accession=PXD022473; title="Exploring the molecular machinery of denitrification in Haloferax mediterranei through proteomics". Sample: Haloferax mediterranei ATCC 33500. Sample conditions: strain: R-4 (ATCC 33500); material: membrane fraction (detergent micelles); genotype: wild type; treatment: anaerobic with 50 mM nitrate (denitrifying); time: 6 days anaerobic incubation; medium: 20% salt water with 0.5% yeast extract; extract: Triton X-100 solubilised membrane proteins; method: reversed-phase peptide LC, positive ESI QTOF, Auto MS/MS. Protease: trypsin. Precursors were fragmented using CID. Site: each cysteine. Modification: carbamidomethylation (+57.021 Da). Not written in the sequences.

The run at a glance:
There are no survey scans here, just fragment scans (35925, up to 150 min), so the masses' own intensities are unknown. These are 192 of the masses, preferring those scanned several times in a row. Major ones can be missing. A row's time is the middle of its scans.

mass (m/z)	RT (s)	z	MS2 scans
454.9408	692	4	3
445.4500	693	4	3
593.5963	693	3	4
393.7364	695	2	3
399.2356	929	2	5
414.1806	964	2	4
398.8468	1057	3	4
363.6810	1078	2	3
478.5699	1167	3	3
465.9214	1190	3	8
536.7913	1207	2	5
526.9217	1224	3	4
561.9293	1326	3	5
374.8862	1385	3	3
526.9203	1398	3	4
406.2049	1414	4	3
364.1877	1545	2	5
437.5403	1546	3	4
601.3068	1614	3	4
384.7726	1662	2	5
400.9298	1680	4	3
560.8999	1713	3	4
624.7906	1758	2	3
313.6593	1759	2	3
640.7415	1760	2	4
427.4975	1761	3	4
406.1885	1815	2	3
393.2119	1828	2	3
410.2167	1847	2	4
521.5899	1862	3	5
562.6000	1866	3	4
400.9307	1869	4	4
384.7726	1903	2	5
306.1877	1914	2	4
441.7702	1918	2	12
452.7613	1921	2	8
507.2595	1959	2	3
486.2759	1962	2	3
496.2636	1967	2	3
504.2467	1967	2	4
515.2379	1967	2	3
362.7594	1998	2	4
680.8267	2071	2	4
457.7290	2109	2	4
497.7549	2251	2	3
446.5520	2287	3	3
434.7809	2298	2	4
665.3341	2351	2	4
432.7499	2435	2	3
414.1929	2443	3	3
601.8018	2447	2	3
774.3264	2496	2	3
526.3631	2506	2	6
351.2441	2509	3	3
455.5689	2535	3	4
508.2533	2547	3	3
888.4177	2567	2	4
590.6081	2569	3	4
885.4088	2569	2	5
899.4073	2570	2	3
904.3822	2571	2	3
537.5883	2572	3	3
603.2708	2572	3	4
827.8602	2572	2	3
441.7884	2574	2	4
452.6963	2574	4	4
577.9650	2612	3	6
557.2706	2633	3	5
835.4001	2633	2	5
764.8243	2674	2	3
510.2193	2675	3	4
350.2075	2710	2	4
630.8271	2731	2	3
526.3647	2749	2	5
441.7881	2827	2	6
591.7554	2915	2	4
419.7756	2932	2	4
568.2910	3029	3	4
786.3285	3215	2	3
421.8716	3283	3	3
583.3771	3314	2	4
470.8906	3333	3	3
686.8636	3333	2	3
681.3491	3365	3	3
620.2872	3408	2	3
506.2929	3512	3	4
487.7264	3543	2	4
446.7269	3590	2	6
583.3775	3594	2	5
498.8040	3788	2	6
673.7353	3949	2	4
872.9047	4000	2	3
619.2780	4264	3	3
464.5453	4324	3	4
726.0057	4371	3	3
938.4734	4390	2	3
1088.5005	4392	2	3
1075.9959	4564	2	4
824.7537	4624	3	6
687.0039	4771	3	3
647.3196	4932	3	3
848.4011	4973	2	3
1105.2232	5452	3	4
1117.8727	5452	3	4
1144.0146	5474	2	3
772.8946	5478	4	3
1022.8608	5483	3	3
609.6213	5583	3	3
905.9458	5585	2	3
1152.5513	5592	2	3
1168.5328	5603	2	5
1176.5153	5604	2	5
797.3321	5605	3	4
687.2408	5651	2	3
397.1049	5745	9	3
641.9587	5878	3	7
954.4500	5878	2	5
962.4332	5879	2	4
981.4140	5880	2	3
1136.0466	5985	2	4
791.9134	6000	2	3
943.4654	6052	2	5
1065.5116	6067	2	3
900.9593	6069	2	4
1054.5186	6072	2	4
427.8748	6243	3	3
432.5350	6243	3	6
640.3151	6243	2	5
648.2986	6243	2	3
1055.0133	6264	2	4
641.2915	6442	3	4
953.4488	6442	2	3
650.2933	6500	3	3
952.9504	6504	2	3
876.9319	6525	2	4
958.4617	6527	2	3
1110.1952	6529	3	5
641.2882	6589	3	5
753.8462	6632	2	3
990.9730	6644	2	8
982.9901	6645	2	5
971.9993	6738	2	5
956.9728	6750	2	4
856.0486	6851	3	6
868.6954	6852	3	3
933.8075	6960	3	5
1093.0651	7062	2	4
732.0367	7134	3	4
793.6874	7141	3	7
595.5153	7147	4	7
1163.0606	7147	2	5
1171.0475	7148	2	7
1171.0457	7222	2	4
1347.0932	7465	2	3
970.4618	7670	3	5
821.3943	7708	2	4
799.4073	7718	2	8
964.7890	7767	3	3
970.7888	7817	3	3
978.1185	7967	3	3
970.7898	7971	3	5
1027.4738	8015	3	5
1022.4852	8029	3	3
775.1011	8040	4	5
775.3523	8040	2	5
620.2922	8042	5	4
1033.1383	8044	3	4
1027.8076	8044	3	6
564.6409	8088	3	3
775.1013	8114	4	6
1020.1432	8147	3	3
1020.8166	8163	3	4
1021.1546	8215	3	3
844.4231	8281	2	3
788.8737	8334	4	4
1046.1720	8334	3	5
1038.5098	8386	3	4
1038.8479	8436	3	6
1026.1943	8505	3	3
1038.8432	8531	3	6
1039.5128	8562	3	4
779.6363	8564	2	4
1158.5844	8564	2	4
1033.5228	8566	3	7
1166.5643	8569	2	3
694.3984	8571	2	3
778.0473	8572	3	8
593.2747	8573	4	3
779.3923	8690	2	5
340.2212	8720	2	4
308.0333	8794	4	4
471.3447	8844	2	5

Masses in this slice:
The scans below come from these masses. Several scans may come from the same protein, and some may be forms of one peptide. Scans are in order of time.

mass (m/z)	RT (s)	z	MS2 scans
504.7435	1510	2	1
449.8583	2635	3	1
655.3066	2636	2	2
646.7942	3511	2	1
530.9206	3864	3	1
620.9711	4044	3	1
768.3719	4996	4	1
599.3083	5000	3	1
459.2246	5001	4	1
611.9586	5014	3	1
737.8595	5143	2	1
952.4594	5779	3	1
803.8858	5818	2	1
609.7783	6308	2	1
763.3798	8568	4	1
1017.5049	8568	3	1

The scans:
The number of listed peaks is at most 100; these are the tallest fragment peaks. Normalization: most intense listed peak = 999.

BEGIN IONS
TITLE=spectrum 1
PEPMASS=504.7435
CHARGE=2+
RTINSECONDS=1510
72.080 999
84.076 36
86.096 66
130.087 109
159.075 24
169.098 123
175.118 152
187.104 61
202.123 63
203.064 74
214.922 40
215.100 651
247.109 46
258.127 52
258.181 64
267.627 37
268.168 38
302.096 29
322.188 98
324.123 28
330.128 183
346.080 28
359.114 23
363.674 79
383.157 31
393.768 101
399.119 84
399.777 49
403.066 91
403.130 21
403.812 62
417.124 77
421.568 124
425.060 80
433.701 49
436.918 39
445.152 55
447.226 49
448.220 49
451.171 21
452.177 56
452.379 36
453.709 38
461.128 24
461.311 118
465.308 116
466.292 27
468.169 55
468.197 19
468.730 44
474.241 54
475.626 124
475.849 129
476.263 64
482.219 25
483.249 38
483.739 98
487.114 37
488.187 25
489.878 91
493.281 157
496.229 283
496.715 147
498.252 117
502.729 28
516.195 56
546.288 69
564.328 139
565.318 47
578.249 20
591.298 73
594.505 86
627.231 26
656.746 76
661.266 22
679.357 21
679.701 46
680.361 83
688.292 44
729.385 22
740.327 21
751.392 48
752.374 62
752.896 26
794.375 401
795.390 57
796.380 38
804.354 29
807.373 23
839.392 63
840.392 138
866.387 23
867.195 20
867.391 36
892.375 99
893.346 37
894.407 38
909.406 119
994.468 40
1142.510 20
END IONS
Annotation: 175.118 [y1]; 322.188 [y2]; 493.281 [y3]; 564.328 [y4]; 679.357 [y5]; 794.375 [y6]; 909.406 [y7]; 215.100 [b2]; 330.128 [b3]; 445.152 [b4]; 516.195 [b5]; 476.263 [y3-NH3]; 892.375 [y7-NH3]; 187.104 [a2]; 496.229 [p-NH3 2+]; 302.096 [DDA internal]; 417.124 [DDDA internal]; 72.080 [imm(V)]
Suggested sequence: VDDDAK[Carbamyl]FR
Chance of being right: 90%

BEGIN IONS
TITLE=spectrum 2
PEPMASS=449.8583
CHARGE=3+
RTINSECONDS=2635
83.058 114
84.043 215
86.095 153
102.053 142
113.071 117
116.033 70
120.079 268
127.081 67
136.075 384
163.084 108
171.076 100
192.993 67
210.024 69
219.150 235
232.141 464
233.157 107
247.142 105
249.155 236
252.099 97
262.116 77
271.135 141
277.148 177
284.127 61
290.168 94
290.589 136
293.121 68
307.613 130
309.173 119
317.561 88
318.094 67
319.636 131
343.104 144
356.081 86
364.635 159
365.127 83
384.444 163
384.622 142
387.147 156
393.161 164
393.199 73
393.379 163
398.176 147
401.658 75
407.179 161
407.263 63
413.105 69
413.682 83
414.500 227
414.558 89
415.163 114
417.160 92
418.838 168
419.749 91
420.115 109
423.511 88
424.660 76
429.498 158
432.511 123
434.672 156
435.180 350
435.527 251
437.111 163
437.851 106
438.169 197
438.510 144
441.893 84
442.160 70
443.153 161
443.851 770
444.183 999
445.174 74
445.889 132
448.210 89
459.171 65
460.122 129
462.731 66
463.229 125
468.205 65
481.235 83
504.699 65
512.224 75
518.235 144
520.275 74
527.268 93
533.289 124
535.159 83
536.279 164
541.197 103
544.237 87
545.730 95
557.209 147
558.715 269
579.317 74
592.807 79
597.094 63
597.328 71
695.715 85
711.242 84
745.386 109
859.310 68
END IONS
Annotation: no assignments
Suggested sequence: none found

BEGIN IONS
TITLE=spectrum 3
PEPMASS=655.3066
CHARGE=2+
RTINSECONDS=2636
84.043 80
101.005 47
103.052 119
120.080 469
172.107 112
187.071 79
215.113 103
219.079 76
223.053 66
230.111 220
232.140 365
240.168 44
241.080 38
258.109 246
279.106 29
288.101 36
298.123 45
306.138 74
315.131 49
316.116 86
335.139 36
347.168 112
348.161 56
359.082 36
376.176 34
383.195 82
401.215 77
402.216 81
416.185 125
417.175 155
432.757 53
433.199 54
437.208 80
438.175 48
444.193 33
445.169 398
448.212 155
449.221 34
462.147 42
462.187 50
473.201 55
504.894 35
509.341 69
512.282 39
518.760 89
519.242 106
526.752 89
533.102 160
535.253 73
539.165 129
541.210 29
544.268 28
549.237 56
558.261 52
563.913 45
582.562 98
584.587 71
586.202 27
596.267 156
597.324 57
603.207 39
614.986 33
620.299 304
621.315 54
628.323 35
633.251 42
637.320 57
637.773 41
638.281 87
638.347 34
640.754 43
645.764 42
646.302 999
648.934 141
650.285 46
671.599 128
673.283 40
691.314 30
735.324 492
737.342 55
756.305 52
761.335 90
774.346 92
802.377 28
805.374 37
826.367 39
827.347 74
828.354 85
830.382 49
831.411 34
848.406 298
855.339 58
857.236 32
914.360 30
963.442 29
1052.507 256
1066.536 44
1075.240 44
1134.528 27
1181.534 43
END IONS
Annotation: 232.140 [y2]; 347.168 [y3]; 448.212 [y4]; 519.242 [y5]; 620.299 [y6]; 735.324 [y7]; 848.406 [y8]; 1052.507 [y10]; 526.752 [y10 2+]; 1181.534 [y11]; 258.109 [b2]; 315.131 [b3]; 963.442 [b9]; 215.113 [y2-NH3]; 241.080 [b2-NH3]; 444.193 [b4-H2O]; 445.169 [b4-NH3]; 558.261 [b5-NH3]; 673.283 [b6-NH3]; 774.346 [b7-NH3]; 230.111 [a2]; 646.302 [p-H2O 2+]; 187.071 [EG internal]; 84.043 [imm(E-H2O)]; 120.080 [imm(F)]
Suggested sequence: QEGFLDTATDGR
Chance of being right: 99%

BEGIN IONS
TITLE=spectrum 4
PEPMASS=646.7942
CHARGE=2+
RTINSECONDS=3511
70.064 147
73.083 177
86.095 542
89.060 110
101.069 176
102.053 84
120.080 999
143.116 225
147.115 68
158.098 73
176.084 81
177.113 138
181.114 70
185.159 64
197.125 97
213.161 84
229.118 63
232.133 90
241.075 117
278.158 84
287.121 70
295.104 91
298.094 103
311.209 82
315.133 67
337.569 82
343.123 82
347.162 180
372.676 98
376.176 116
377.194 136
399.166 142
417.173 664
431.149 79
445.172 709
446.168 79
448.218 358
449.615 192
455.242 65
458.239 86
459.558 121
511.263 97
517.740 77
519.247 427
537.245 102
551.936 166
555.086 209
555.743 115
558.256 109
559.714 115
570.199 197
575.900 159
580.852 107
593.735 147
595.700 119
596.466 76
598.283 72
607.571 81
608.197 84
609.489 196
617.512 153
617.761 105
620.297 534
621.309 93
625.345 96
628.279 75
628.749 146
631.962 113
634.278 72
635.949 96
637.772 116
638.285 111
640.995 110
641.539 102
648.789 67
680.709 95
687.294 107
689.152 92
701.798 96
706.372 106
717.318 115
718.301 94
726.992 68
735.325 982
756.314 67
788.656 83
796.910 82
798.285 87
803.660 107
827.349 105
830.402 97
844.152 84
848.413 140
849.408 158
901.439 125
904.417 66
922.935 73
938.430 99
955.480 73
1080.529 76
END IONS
Compared with scan 3, the neutral mass is about 17.02 Da lighter. Recurring here: that scan's y3, y4, y5, y6, y7 and y8.
Annotation: 347.162 [y3]; 448.218 [y4]; 519.247 [y5]; 620.297 [y6]; 735.325 [y7]; 848.413 [y8]; 445.172 [b4]; 558.256 [b5]; 717.318 [y7-H2O]; 718.301 [y7-NH3]; 830.402 [y8-H2O]; 517.740 [y10-H2O 2+]; 756.314 [b7-H2O]; 827.349 [b8-H2O]; 417.173 [a4]; 638.285 [p-NH3 2+]; 86.095 [imm(L/I)]; 101.069 [imm(Q)]; 102.053 [imm(E)]; 120.080 [imm(F)]
Suggested sequence: [Gln->pyro-Glu]-QEGFLDTATDGR
Chance of being right: 99%

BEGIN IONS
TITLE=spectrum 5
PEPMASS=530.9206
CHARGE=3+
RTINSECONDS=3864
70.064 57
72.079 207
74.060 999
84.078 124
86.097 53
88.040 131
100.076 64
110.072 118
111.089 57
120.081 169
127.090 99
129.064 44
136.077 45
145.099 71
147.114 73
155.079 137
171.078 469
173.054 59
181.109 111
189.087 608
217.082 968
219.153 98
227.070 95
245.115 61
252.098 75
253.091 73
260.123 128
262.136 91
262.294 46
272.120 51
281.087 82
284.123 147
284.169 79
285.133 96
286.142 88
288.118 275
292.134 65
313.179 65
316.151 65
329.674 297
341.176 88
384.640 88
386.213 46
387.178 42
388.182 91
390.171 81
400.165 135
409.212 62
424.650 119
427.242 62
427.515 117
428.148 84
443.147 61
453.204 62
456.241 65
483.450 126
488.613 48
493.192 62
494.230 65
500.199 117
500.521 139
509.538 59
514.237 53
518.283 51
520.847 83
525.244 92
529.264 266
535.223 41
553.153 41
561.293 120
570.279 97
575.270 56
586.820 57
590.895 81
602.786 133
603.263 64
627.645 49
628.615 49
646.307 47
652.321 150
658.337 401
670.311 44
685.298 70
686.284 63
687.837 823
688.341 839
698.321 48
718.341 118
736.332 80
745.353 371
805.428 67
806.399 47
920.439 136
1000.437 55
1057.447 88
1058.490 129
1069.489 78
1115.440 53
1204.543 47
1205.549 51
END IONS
Annotation: 147.114 [y1]; 74.060 [y1 2+]; 262.136 [y2]; 561.293 [y5]; 658.337 [y6]; 329.674 [y6 2+]; 920.439 [y8]; 1204.543 [y10]; 602.786 [y10 2+]; 652.321 [y11 2+]; 687.837 [y12 2+]; 745.353 [y13 2+]; 217.082 [b2]; 288.118 [b3]; 245.115 [y2-NH3]; 736.332 [y13-H2O 2+]; 1069.489 [b10-H2O]; 189.087 [a2]; 260.123 [a3]; 525.244 [p-NH3 3+]; 253.091 [HD internal]; 284.123 [PGE internal]; 285.133 [FH internal]; 286.142 [DAV internal]; 70.064 [imm(P)]; 72.079 [imm(V)]; 86.097 [imm(L/I)]; 88.040 [imm(D)]; 110.072 [imm(H)]; 120.081 [imm(F)]; 688.341 [y12 2+ M+1]; 1205.549 [y10 M+1]
Suggested sequence: TDAVFHDFPGELDK
Chance of being right: 99%

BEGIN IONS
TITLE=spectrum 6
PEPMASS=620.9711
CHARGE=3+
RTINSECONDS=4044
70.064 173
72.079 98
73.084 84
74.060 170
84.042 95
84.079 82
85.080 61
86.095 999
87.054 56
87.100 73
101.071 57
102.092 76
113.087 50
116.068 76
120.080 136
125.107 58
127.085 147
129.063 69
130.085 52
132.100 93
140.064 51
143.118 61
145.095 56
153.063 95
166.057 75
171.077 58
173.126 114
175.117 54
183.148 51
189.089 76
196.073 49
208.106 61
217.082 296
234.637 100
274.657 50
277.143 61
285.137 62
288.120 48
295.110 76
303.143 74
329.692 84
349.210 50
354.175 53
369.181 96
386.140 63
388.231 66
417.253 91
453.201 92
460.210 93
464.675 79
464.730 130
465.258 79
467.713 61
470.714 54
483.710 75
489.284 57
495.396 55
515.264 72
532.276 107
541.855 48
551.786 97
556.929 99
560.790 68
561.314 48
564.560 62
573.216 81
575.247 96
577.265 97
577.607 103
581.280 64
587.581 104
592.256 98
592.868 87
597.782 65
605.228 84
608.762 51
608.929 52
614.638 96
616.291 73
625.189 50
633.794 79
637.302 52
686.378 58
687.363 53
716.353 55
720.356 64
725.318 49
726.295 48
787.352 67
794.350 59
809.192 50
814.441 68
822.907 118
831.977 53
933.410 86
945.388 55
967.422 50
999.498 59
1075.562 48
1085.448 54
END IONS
Against scan 5, the neutral mass is about 270.15 Da heavier. The peaks in common include scan 5's b2 and b3. Moved by the same mass, divided by the ion's charge: that scan's y2 to 532.276 (y4 here), y12 2+ to 822.907 (y14 2+ here).
Annotation: 175.117 [y1]; 417.253 [y3]; 532.276 [y4]; 1075.562 [y9]; 822.907 [y14 2+]; 217.082 [b2]; 288.120 [b3]; 933.410 [b8]; 608.762 [b11 2+]; 515.264 [y4-NH3]; 369.181 [b4-H2O]; 74.060 [a1]; 189.089 [a2]; 70.064 [imm(P)]; 72.079 [imm(V)]; 86.095 [imm(L/I)]; 120.080 [imm(F)]; 87.100 [imm(L/I) M+1]
Suggested sequence: TDAVFHDFPGELDK[Carbamyl]AR
Chance of being right: 90%

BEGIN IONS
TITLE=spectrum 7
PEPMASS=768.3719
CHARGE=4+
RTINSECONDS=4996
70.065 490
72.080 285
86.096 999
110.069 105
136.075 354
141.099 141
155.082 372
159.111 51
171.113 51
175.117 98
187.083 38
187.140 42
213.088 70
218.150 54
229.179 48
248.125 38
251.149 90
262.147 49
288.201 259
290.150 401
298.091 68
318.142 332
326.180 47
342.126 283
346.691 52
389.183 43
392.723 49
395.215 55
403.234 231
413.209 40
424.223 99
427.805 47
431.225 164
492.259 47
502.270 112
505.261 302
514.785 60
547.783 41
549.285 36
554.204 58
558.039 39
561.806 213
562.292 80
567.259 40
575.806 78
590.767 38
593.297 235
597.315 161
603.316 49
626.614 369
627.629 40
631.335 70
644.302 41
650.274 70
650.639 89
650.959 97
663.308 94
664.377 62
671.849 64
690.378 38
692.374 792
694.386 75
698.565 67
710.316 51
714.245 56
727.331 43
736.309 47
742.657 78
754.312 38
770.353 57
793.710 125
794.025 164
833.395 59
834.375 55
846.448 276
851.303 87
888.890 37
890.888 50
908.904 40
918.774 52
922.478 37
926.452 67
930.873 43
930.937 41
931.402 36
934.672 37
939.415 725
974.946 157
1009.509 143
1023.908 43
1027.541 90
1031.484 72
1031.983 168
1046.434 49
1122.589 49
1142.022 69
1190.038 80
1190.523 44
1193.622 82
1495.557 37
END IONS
Annotation: 175.117 [y1]; 288.201 [y2]; 403.234 [y3]; 631.335 [y5]; 1027.541 [y9]; 833.395 [y14 2+]; 890.888 [y15 2+]; 939.415 [y16 2+]; 626.614 [y16 3+]; 974.946 [y17 2+]; 1031.484 [y18 2+]; 1190.038 [y21 2+]; 793.710 [y21 3+]; 251.149 [b2]; 593.297 [b6]; 692.374 [b7]; 346.691 [b7 2+]; 395.215 [b8 2+]; 846.448 [b9]; 1009.509 [b10]; 505.261 [b10 2+]; 1122.589 [b11]; 561.806 [b11 2+]; 1193.622 [b12]; 597.315 [b12 2+]; 664.377 [a7]; 155.082 [PG internal]; 171.113 [AV internal]; 213.088 [PD internal]; 318.142 [PGY internal]; 342.126 [PDE internal]; 431.225 [PGYL internal]; 554.204 [PDEPD internal]; 70.065 [imm(P)]; 72.080 [imm(V)]; 86.096 [imm(L/I)]; 110.069 [imm(H)]; 136.075 [imm(Y)]; 1031.983 [y18 2+ M+1]
Suggested sequence: HIDGAVVPGYLAPDEPDCHPEGILDDIR
Chance of being right: 99%

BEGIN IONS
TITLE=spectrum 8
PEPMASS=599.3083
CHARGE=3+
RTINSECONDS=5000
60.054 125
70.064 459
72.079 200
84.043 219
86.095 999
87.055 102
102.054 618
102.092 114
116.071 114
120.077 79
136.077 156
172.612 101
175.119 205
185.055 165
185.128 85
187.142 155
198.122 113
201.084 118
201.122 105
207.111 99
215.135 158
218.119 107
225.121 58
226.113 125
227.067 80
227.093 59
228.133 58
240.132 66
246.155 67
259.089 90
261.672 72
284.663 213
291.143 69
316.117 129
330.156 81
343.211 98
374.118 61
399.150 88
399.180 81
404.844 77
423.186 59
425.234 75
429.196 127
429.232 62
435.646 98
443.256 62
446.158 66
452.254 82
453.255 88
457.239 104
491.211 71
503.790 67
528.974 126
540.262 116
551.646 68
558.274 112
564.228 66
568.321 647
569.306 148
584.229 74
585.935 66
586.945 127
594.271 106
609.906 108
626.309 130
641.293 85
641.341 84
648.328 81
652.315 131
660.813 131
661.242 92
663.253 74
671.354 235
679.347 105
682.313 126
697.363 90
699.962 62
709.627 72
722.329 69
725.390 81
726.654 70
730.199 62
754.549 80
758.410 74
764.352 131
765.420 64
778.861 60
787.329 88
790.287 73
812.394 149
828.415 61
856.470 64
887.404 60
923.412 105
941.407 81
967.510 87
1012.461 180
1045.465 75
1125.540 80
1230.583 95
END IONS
Annotation: 175.119 [y1]; 246.155 [y2]; 343.211 [y3]; 568.321 [y5]; 284.663 [y5 2+]; 697.363 [y6]; 812.394 [y7]; 1012.461 [y9]; 1125.540 [y10]; 215.135 [b2]; 443.256 [b4]; 558.274 [b5]; 671.354 [b6]; 453.255 [y4-H2O]; 679.347 [y6-H2O]; 923.412 [y8-H2O]; 425.234 [b4-H2O]; 540.262 [b5-H2O]; 187.142 [a2]; 374.118 [EDE internal]; 429.196 [IAED internal]; 70.064 [imm(P)]; 84.043 [imm(E-H2O)]; 86.095 [imm(L/I)]; 102.054 [imm(E)]
Suggested sequence: TLLDDIIAEDEPQPAR
Chance of being right: 99%

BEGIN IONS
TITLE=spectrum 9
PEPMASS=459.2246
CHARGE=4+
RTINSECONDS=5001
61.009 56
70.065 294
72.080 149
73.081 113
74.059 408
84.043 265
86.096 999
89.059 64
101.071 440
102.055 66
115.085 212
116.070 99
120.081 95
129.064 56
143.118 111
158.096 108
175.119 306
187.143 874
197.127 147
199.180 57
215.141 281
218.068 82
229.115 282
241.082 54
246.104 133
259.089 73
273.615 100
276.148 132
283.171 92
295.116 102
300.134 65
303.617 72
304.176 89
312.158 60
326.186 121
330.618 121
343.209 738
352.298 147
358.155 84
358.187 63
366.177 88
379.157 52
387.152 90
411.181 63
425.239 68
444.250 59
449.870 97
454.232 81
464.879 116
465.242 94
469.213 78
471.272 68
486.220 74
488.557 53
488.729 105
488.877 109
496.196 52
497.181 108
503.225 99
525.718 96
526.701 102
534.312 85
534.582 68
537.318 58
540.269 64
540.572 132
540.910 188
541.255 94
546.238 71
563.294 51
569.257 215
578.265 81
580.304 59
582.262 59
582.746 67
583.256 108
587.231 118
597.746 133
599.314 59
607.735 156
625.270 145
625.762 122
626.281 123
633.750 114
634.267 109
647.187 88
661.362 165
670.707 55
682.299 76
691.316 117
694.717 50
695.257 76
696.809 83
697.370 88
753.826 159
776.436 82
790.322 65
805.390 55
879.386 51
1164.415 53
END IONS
Compared with scan 8, this peptide measures about 37.97 Da heavier. Shared peaks include scan 8's b2, y1, y3 and y6.
Annotation: 175.119 [y1]; 343.209 [y3]; 471.272 [y4]; 697.370 [y6]; 525.718 [y9 2+]; 582.262 [y10 2+]; 753.826 [y13 2+]; 215.141 [b2]; 158.096 [y1-NH3]; 326.186 [y3-NH3]; 454.232 [y4-NH3]; 276.148 [y5-NH3 2+]; 197.127 [b2-H2O]; 425.239 [b4-H2O]; 540.269 [b5-H2O]; 74.059 [a1]; 187.143 [a2]; 70.065 [imm(P)]; 86.096 [imm(L/I)]; 101.071 [imm(Q)]; 102.055 [imm(E)]
Suggested sequence: TLLDDIIAEDEPQPAR + a potassium ion in place of a proton (+37.956 Da) (site open)
Chance of being right: 90%

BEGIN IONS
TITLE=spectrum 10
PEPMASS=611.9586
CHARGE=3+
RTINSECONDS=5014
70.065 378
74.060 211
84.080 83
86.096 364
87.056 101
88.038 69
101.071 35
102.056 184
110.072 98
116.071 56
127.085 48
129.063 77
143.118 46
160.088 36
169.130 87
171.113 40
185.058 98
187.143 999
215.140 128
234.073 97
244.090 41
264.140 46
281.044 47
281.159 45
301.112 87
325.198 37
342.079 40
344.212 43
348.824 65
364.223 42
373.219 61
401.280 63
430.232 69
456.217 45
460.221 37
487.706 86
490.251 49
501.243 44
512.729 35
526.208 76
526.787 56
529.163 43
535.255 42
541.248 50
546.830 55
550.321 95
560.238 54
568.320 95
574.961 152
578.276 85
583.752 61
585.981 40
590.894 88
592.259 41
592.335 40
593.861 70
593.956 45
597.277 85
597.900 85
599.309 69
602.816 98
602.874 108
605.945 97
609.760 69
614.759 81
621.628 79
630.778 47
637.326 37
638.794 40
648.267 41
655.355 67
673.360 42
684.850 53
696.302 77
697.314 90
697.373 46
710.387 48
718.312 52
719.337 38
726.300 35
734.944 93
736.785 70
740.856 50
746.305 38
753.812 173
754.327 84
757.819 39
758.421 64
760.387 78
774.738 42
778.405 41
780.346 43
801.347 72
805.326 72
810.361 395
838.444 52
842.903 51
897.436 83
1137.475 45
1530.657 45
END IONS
Annotation: no assignments
Suggested sequence: no peptide assigned

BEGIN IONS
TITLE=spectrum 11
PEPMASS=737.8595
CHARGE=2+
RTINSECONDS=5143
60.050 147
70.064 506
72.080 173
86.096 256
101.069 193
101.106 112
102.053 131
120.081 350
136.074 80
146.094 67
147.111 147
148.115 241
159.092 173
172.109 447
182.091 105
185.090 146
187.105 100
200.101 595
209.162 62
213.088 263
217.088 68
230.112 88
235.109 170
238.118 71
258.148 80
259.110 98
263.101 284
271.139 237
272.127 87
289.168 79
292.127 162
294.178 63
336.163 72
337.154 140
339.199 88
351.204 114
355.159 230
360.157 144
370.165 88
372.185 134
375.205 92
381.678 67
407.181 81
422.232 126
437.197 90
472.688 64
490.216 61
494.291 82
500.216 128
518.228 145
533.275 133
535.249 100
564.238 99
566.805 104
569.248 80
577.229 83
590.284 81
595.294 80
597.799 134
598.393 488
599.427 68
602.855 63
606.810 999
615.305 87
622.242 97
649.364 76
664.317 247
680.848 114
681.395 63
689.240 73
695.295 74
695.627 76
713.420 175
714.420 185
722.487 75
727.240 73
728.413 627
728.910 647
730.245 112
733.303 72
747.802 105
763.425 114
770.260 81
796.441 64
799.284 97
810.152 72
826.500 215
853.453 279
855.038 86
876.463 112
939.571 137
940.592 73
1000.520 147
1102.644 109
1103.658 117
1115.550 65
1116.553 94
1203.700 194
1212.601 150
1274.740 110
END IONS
Annotation: 147.111 [y1]; 422.232 [y3]; 649.364 [y5]; 796.441 [y6]; 853.453 [y7]; 1000.520 [y8]; 1115.550 [y9]; 1212.601 [y10]; 606.810 [y10 2+]; 664.317 [y11 2+]; 263.101 [b2]; 360.157 [b3]; 622.242 [b5]; 258.148 [y2-NH3]; 533.275 [y4-NH3]; 597.799 [y10-H2O 2+]; 235.109 [a2]; 70.064 [imm(P)]; 72.080 [imm(V)]; 101.106 [imm(K)]; 120.081 [imm(F)]
Suggested sequence: FDPDFGFVQFQK
Chance of being right: 99%

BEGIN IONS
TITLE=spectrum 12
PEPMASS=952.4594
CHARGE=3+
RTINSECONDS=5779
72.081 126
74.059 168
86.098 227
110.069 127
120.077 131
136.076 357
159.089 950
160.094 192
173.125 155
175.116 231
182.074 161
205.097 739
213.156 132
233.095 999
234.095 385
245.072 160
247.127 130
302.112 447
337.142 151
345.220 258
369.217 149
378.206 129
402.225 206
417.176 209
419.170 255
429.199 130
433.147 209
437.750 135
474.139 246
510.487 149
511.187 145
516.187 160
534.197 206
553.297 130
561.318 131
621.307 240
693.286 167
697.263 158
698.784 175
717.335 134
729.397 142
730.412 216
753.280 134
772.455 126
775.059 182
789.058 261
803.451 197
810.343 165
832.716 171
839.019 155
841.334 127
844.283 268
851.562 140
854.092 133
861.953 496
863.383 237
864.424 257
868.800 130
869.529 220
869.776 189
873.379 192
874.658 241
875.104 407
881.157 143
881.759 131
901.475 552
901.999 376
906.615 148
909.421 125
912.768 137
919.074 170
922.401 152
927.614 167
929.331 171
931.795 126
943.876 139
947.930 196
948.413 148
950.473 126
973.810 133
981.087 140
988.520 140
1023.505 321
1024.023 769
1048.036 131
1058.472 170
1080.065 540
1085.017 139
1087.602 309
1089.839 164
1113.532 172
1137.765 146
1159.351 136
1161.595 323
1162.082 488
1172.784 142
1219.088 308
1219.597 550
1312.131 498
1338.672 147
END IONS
Annotation: 175.116 [y1]; 369.217 [y3]; 803.451 [y7]; 402.225 [y7 2+]; 437.750 [y8 2+]; 988.520 [y9]; 1087.602 [y10]; 730.412 [y14 2+]; 901.475 [y17 2+]; 1023.505 [y19 2+]; 1080.065 [y20 2+]; 1161.595 [y21 2+]; 1219.088 [y22 2+]; 1312.131 [y23 2+]; 233.095 [b2]; 419.170 [b3]; 534.197 [b4]; 697.263 [b5]; 810.343 [b6]; 516.187 [b4-H2O]; 74.059 [a1]; 205.097 [a2]; 72.081 [imm(V)]; 86.098 [imm(L/I)]; 110.069 [imm(H)]; 136.076 [imm(Y)]; 159.089 [imm(W)]; 160.094 [imm(W) M+1]; 1219.597 [y22 2+ M+1]
Suggested sequence: TMWDYLDENDLSSVVVNAPVTHPPR
Chance of being right: 99%

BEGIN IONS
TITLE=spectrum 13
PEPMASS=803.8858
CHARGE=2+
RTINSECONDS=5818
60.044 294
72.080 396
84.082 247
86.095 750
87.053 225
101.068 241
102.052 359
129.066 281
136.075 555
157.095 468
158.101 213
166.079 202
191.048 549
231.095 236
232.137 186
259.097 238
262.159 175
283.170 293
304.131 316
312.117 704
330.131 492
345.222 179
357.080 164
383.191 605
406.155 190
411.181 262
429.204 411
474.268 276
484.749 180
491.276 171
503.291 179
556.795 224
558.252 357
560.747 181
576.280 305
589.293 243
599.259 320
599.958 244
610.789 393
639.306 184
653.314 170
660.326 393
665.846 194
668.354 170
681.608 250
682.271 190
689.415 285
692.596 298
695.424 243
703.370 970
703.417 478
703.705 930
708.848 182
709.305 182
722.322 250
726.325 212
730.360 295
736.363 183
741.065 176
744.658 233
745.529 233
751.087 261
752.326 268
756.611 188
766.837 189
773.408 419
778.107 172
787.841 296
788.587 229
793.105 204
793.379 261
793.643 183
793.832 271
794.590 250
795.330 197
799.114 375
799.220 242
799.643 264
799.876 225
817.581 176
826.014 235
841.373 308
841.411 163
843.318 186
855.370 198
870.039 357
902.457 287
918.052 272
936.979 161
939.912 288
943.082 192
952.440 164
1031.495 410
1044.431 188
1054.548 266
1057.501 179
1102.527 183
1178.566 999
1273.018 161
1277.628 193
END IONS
Annotation: 232.137 [y2]; 345.222 [y3]; 474.268 [y4]; 589.293 [y5]; 660.326 [y6]; 773.408 [y7]; 902.457 [y8]; 1031.495 [y9]; 1178.566 [y10]; 1277.628 [y11]; 259.097 [b2]; 330.131 [b3]; 429.204 [b4]; 665.846 [y12-H2O 2+]; 730.360 [y13-H2O 2+]; 312.117 [b3-H2O]; 411.181 [b4-H2O]; 558.252 [b5-H2O]; 231.095 [a2]; 72.080 [imm(V)]; 86.095 [imm(L/I)]
Suggested sequence: EEAVFEEIADELGR
Chance of being right: 99%

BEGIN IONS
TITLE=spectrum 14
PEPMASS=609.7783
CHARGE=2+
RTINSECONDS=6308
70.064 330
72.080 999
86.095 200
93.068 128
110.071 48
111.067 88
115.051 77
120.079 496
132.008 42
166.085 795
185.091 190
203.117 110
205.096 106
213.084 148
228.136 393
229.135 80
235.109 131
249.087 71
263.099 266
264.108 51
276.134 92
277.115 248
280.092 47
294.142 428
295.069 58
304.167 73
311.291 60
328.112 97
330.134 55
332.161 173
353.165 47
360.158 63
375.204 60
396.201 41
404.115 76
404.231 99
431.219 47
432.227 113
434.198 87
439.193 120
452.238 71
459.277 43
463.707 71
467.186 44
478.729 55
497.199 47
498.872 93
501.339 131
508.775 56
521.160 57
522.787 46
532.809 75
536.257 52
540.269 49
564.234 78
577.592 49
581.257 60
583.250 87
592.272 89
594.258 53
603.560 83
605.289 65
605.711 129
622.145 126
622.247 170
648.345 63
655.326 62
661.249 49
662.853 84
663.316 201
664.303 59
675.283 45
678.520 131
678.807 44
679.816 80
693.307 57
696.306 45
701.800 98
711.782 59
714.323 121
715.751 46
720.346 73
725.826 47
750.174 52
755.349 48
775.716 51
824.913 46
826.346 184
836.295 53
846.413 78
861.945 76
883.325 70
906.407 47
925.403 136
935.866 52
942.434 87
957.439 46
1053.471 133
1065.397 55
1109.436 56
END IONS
Compared with scan 11, the neutral mass is about 256.16 Da lighter. Recurring here: that scan's b2, b3 and b5. Moved by the same mass: scan 11's y6 to 540.269 (y4 here).
Annotation: 166.085 [y1]; 294.142 [y2]; 540.269 [y4]; 263.099 [b2]; 360.158 [b3]; 622.247 [b5]; 826.346 [b7]; 925.403 [b8]; 1053.471 [b9]; 276.134 [y2-H2O]; 277.115 [y2-NH3]; 661.249 [b6-H2O]; 235.109 [a2]; 332.161 [a3]; 185.091 [DP-CO internal]; 205.096 [FG internal]; 213.084 [DP internal]; 328.112 [DPD internal]; 70.064 [imm(P)]; 72.080 [imm(V)]; 120.079 [imm(F)]
Suggested sequence: FDPDFGFVQF
Chance of being right: 99%

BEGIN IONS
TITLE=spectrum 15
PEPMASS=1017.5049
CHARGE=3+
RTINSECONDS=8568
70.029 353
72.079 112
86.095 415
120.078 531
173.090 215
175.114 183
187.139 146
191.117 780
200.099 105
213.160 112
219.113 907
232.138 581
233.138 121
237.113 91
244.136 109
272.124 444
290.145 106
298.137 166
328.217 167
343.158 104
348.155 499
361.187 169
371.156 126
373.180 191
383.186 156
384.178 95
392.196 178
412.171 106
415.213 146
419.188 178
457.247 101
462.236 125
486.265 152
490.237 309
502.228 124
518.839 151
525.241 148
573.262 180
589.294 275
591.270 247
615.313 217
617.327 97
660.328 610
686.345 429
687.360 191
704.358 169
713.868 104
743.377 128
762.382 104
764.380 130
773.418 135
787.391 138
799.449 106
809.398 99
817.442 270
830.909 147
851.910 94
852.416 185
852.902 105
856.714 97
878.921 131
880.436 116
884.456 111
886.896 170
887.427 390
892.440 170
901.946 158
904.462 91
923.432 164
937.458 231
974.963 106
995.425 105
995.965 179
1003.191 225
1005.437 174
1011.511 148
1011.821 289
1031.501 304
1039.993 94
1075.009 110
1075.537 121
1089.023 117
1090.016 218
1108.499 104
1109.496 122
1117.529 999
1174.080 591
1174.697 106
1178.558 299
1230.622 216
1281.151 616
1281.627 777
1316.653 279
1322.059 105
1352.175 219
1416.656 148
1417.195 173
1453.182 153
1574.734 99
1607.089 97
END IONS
Relative to scan 13, the neutral mass is about 1443.74 Da heavier. Recurring here: that scan's y2, y5, y6, y7, y9 and y10.
Annotation: 232.138 [y2]; 589.294 [y5]; 660.328 [y6]; 773.418 [y7]; 1031.501 [y9]; 1178.558 [y10]; 974.963 [y17 2+]; 1089.023 [y19 2+]; 1117.529 [y20 2+]; 1174.080 [y21 2+]; 1230.622 [y22 2+]; 1281.151 [y23 2+]; 1316.653 [y24 2+]; 1352.175 [y25 2+]; 219.113 [b2]; 348.155 [b3]; 419.188 [b4]; 490.237 [b5]; 591.270 [b6]; 704.358 [b7]; 817.442 [b8]; 787.391 [b15 2+]; 851.910 [b16 2+]; 887.427 [b17 2+]; 1075.009 [b20 2+]; 457.247 [y4-NH3]; 884.456 [y8-H2O]; 573.262 [b6-H2O]; 686.345 [b7-H2O]; 799.449 [b8-H2O]; 713.868 [b14-H2O 2+]; 878.921 [b17-NH3 2+]; 191.117 [a2]; 462.236 [a5]; 1011.511 [p-H2O 3+]; 1011.821 [p-NH3 3+]; 173.090 [AT internal]; 272.124 [AEA internal]; 343.158 [AEAA internal]; 72.079 [imm(V)]; 86.095 [imm(L/I)]; 120.078 [imm(F)]; 852.416 [b16 2+ M+1]
Suggested sequence: FAEAATLIGDIADREEAVFEEIADELGR
Chance of being right: 99%

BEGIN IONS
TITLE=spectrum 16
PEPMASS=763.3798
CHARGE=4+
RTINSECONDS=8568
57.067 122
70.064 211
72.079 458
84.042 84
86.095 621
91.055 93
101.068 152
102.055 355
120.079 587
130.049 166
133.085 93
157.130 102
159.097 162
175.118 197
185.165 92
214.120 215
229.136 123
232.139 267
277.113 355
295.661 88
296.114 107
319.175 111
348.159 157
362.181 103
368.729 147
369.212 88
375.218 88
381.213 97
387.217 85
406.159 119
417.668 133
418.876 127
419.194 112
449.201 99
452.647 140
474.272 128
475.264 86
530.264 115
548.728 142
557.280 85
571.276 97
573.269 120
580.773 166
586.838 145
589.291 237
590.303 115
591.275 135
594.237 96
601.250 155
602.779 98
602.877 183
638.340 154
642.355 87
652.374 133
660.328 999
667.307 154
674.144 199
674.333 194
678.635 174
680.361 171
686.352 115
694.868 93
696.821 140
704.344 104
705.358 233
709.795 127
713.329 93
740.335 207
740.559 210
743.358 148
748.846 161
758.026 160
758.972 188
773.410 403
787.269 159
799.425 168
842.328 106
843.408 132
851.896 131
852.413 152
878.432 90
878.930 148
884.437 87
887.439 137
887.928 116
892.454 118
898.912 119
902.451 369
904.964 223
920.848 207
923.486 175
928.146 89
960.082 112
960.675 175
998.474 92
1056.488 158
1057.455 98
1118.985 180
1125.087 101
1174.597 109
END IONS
Same neutral mass as scan 15, at another charge and at about the same time. Shared peaks include scan 15's b3, b4, b6, b17 2+, y2, y5, y6 and y7.
Annotation: 175.118 [y1]; 232.139 [y2]; 474.272 [y4]; 589.291 [y5]; 660.328 [y6]; 773.410 [y7]; 387.217 [y7 2+]; 902.451 [y8]; 348.159 [b3]; 419.194 [b4]; 591.275 [b6]; 887.439 [b17 2+]; 571.276 [y5-H2O]; 884.437 [y8-H2O]; 580.773 [y10-H2O 2+]; 573.269 [b6-H2O]; 686.352 [b7-H2O]; 799.425 [b8-H2O]; 843.408 [b16-NH3 2+]; 878.432 [b17-H2O 2+]; 878.930 [b17-NH3 2+]; 406.159 [FEE internal]; 72.079 [imm(V)]; 86.095 [imm(L/I)]; 102.055 [imm(E)]; 120.079 [imm(F)]
Suggested sequence: FAEAATLIGDIADREEAVFEEIADELGR
Chance of being right: 90%

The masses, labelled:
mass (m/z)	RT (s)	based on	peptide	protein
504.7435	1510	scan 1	VDDDAK[Carbamyl]FR	Phosphodiesterase (I3R4Y5)
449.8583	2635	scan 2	not assigned	-
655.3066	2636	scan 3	QEGFLDTATDGR	Phosphodiesterase (I3R4Y5)
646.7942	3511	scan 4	[Gln->pyro-Glu]-QEGFLDTATDGR	Phosphodiesterase (I3R4Y5)
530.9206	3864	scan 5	TDAVFHDFPGELDK	Phosphodiesterase (I3R4Y5)
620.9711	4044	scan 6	TDAVFHDFPGELDK[Carbamyl]AR	Phosphodiesterase (I3R4Y5)
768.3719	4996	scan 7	HIDGAVVPGYLAPDEPDCHPEGILDDIR	Phosphodiesterase (I3R4Y5)
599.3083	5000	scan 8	TLLDDIIAEDEPQPAR	DUF4872 domain-containing protein (I3RAC7)
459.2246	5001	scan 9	TLLDDIIAEDEPQPAR + a potassium ion in place of a proton (+37.956 Da) (site open)	DUF4872 domain-containing protein (I3RAC7)
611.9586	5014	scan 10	not assigned	-
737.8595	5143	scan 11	FDPDFGFVQFQK	Phosphodiesterase (I3R4Y5)
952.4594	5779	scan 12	TMWDYLDENDLSSVVVNAPVTHPPR	Phosphodiesterase (I3R4Y5)
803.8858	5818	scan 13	EEAVFEEIADELGR	DUF4872 domain-containing protein (I3RAC7)
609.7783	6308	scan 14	FDPDFGFVQF	Phosphodiesterase (I3R4Y5)
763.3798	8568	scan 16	FAEAATLIGDIADREEAVFEEIADELGR	DUF4872 domain-containing protein (I3RAC7)
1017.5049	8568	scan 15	FAEAATLIGDIADREEAVFEEIADELGR	DUF4872 domain-containing protein (I3RAC7)

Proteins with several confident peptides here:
- Scans 1, 3, 4, 5, 6, 7, 11, 12 and 14: 8 peptides of Phosphodiesterase (HFX_1589, I3R4Y5). These scans cover residues 95-147, 165-172, 192-219 and 265-276 of its 540 residues.
- Scans 8, 9, 13, 15 and 16: 3 peptides of DUF4872 domain-containing protein (HFX_6060, I3RAC7). These scans cover residues 291-334 of its 339 residues.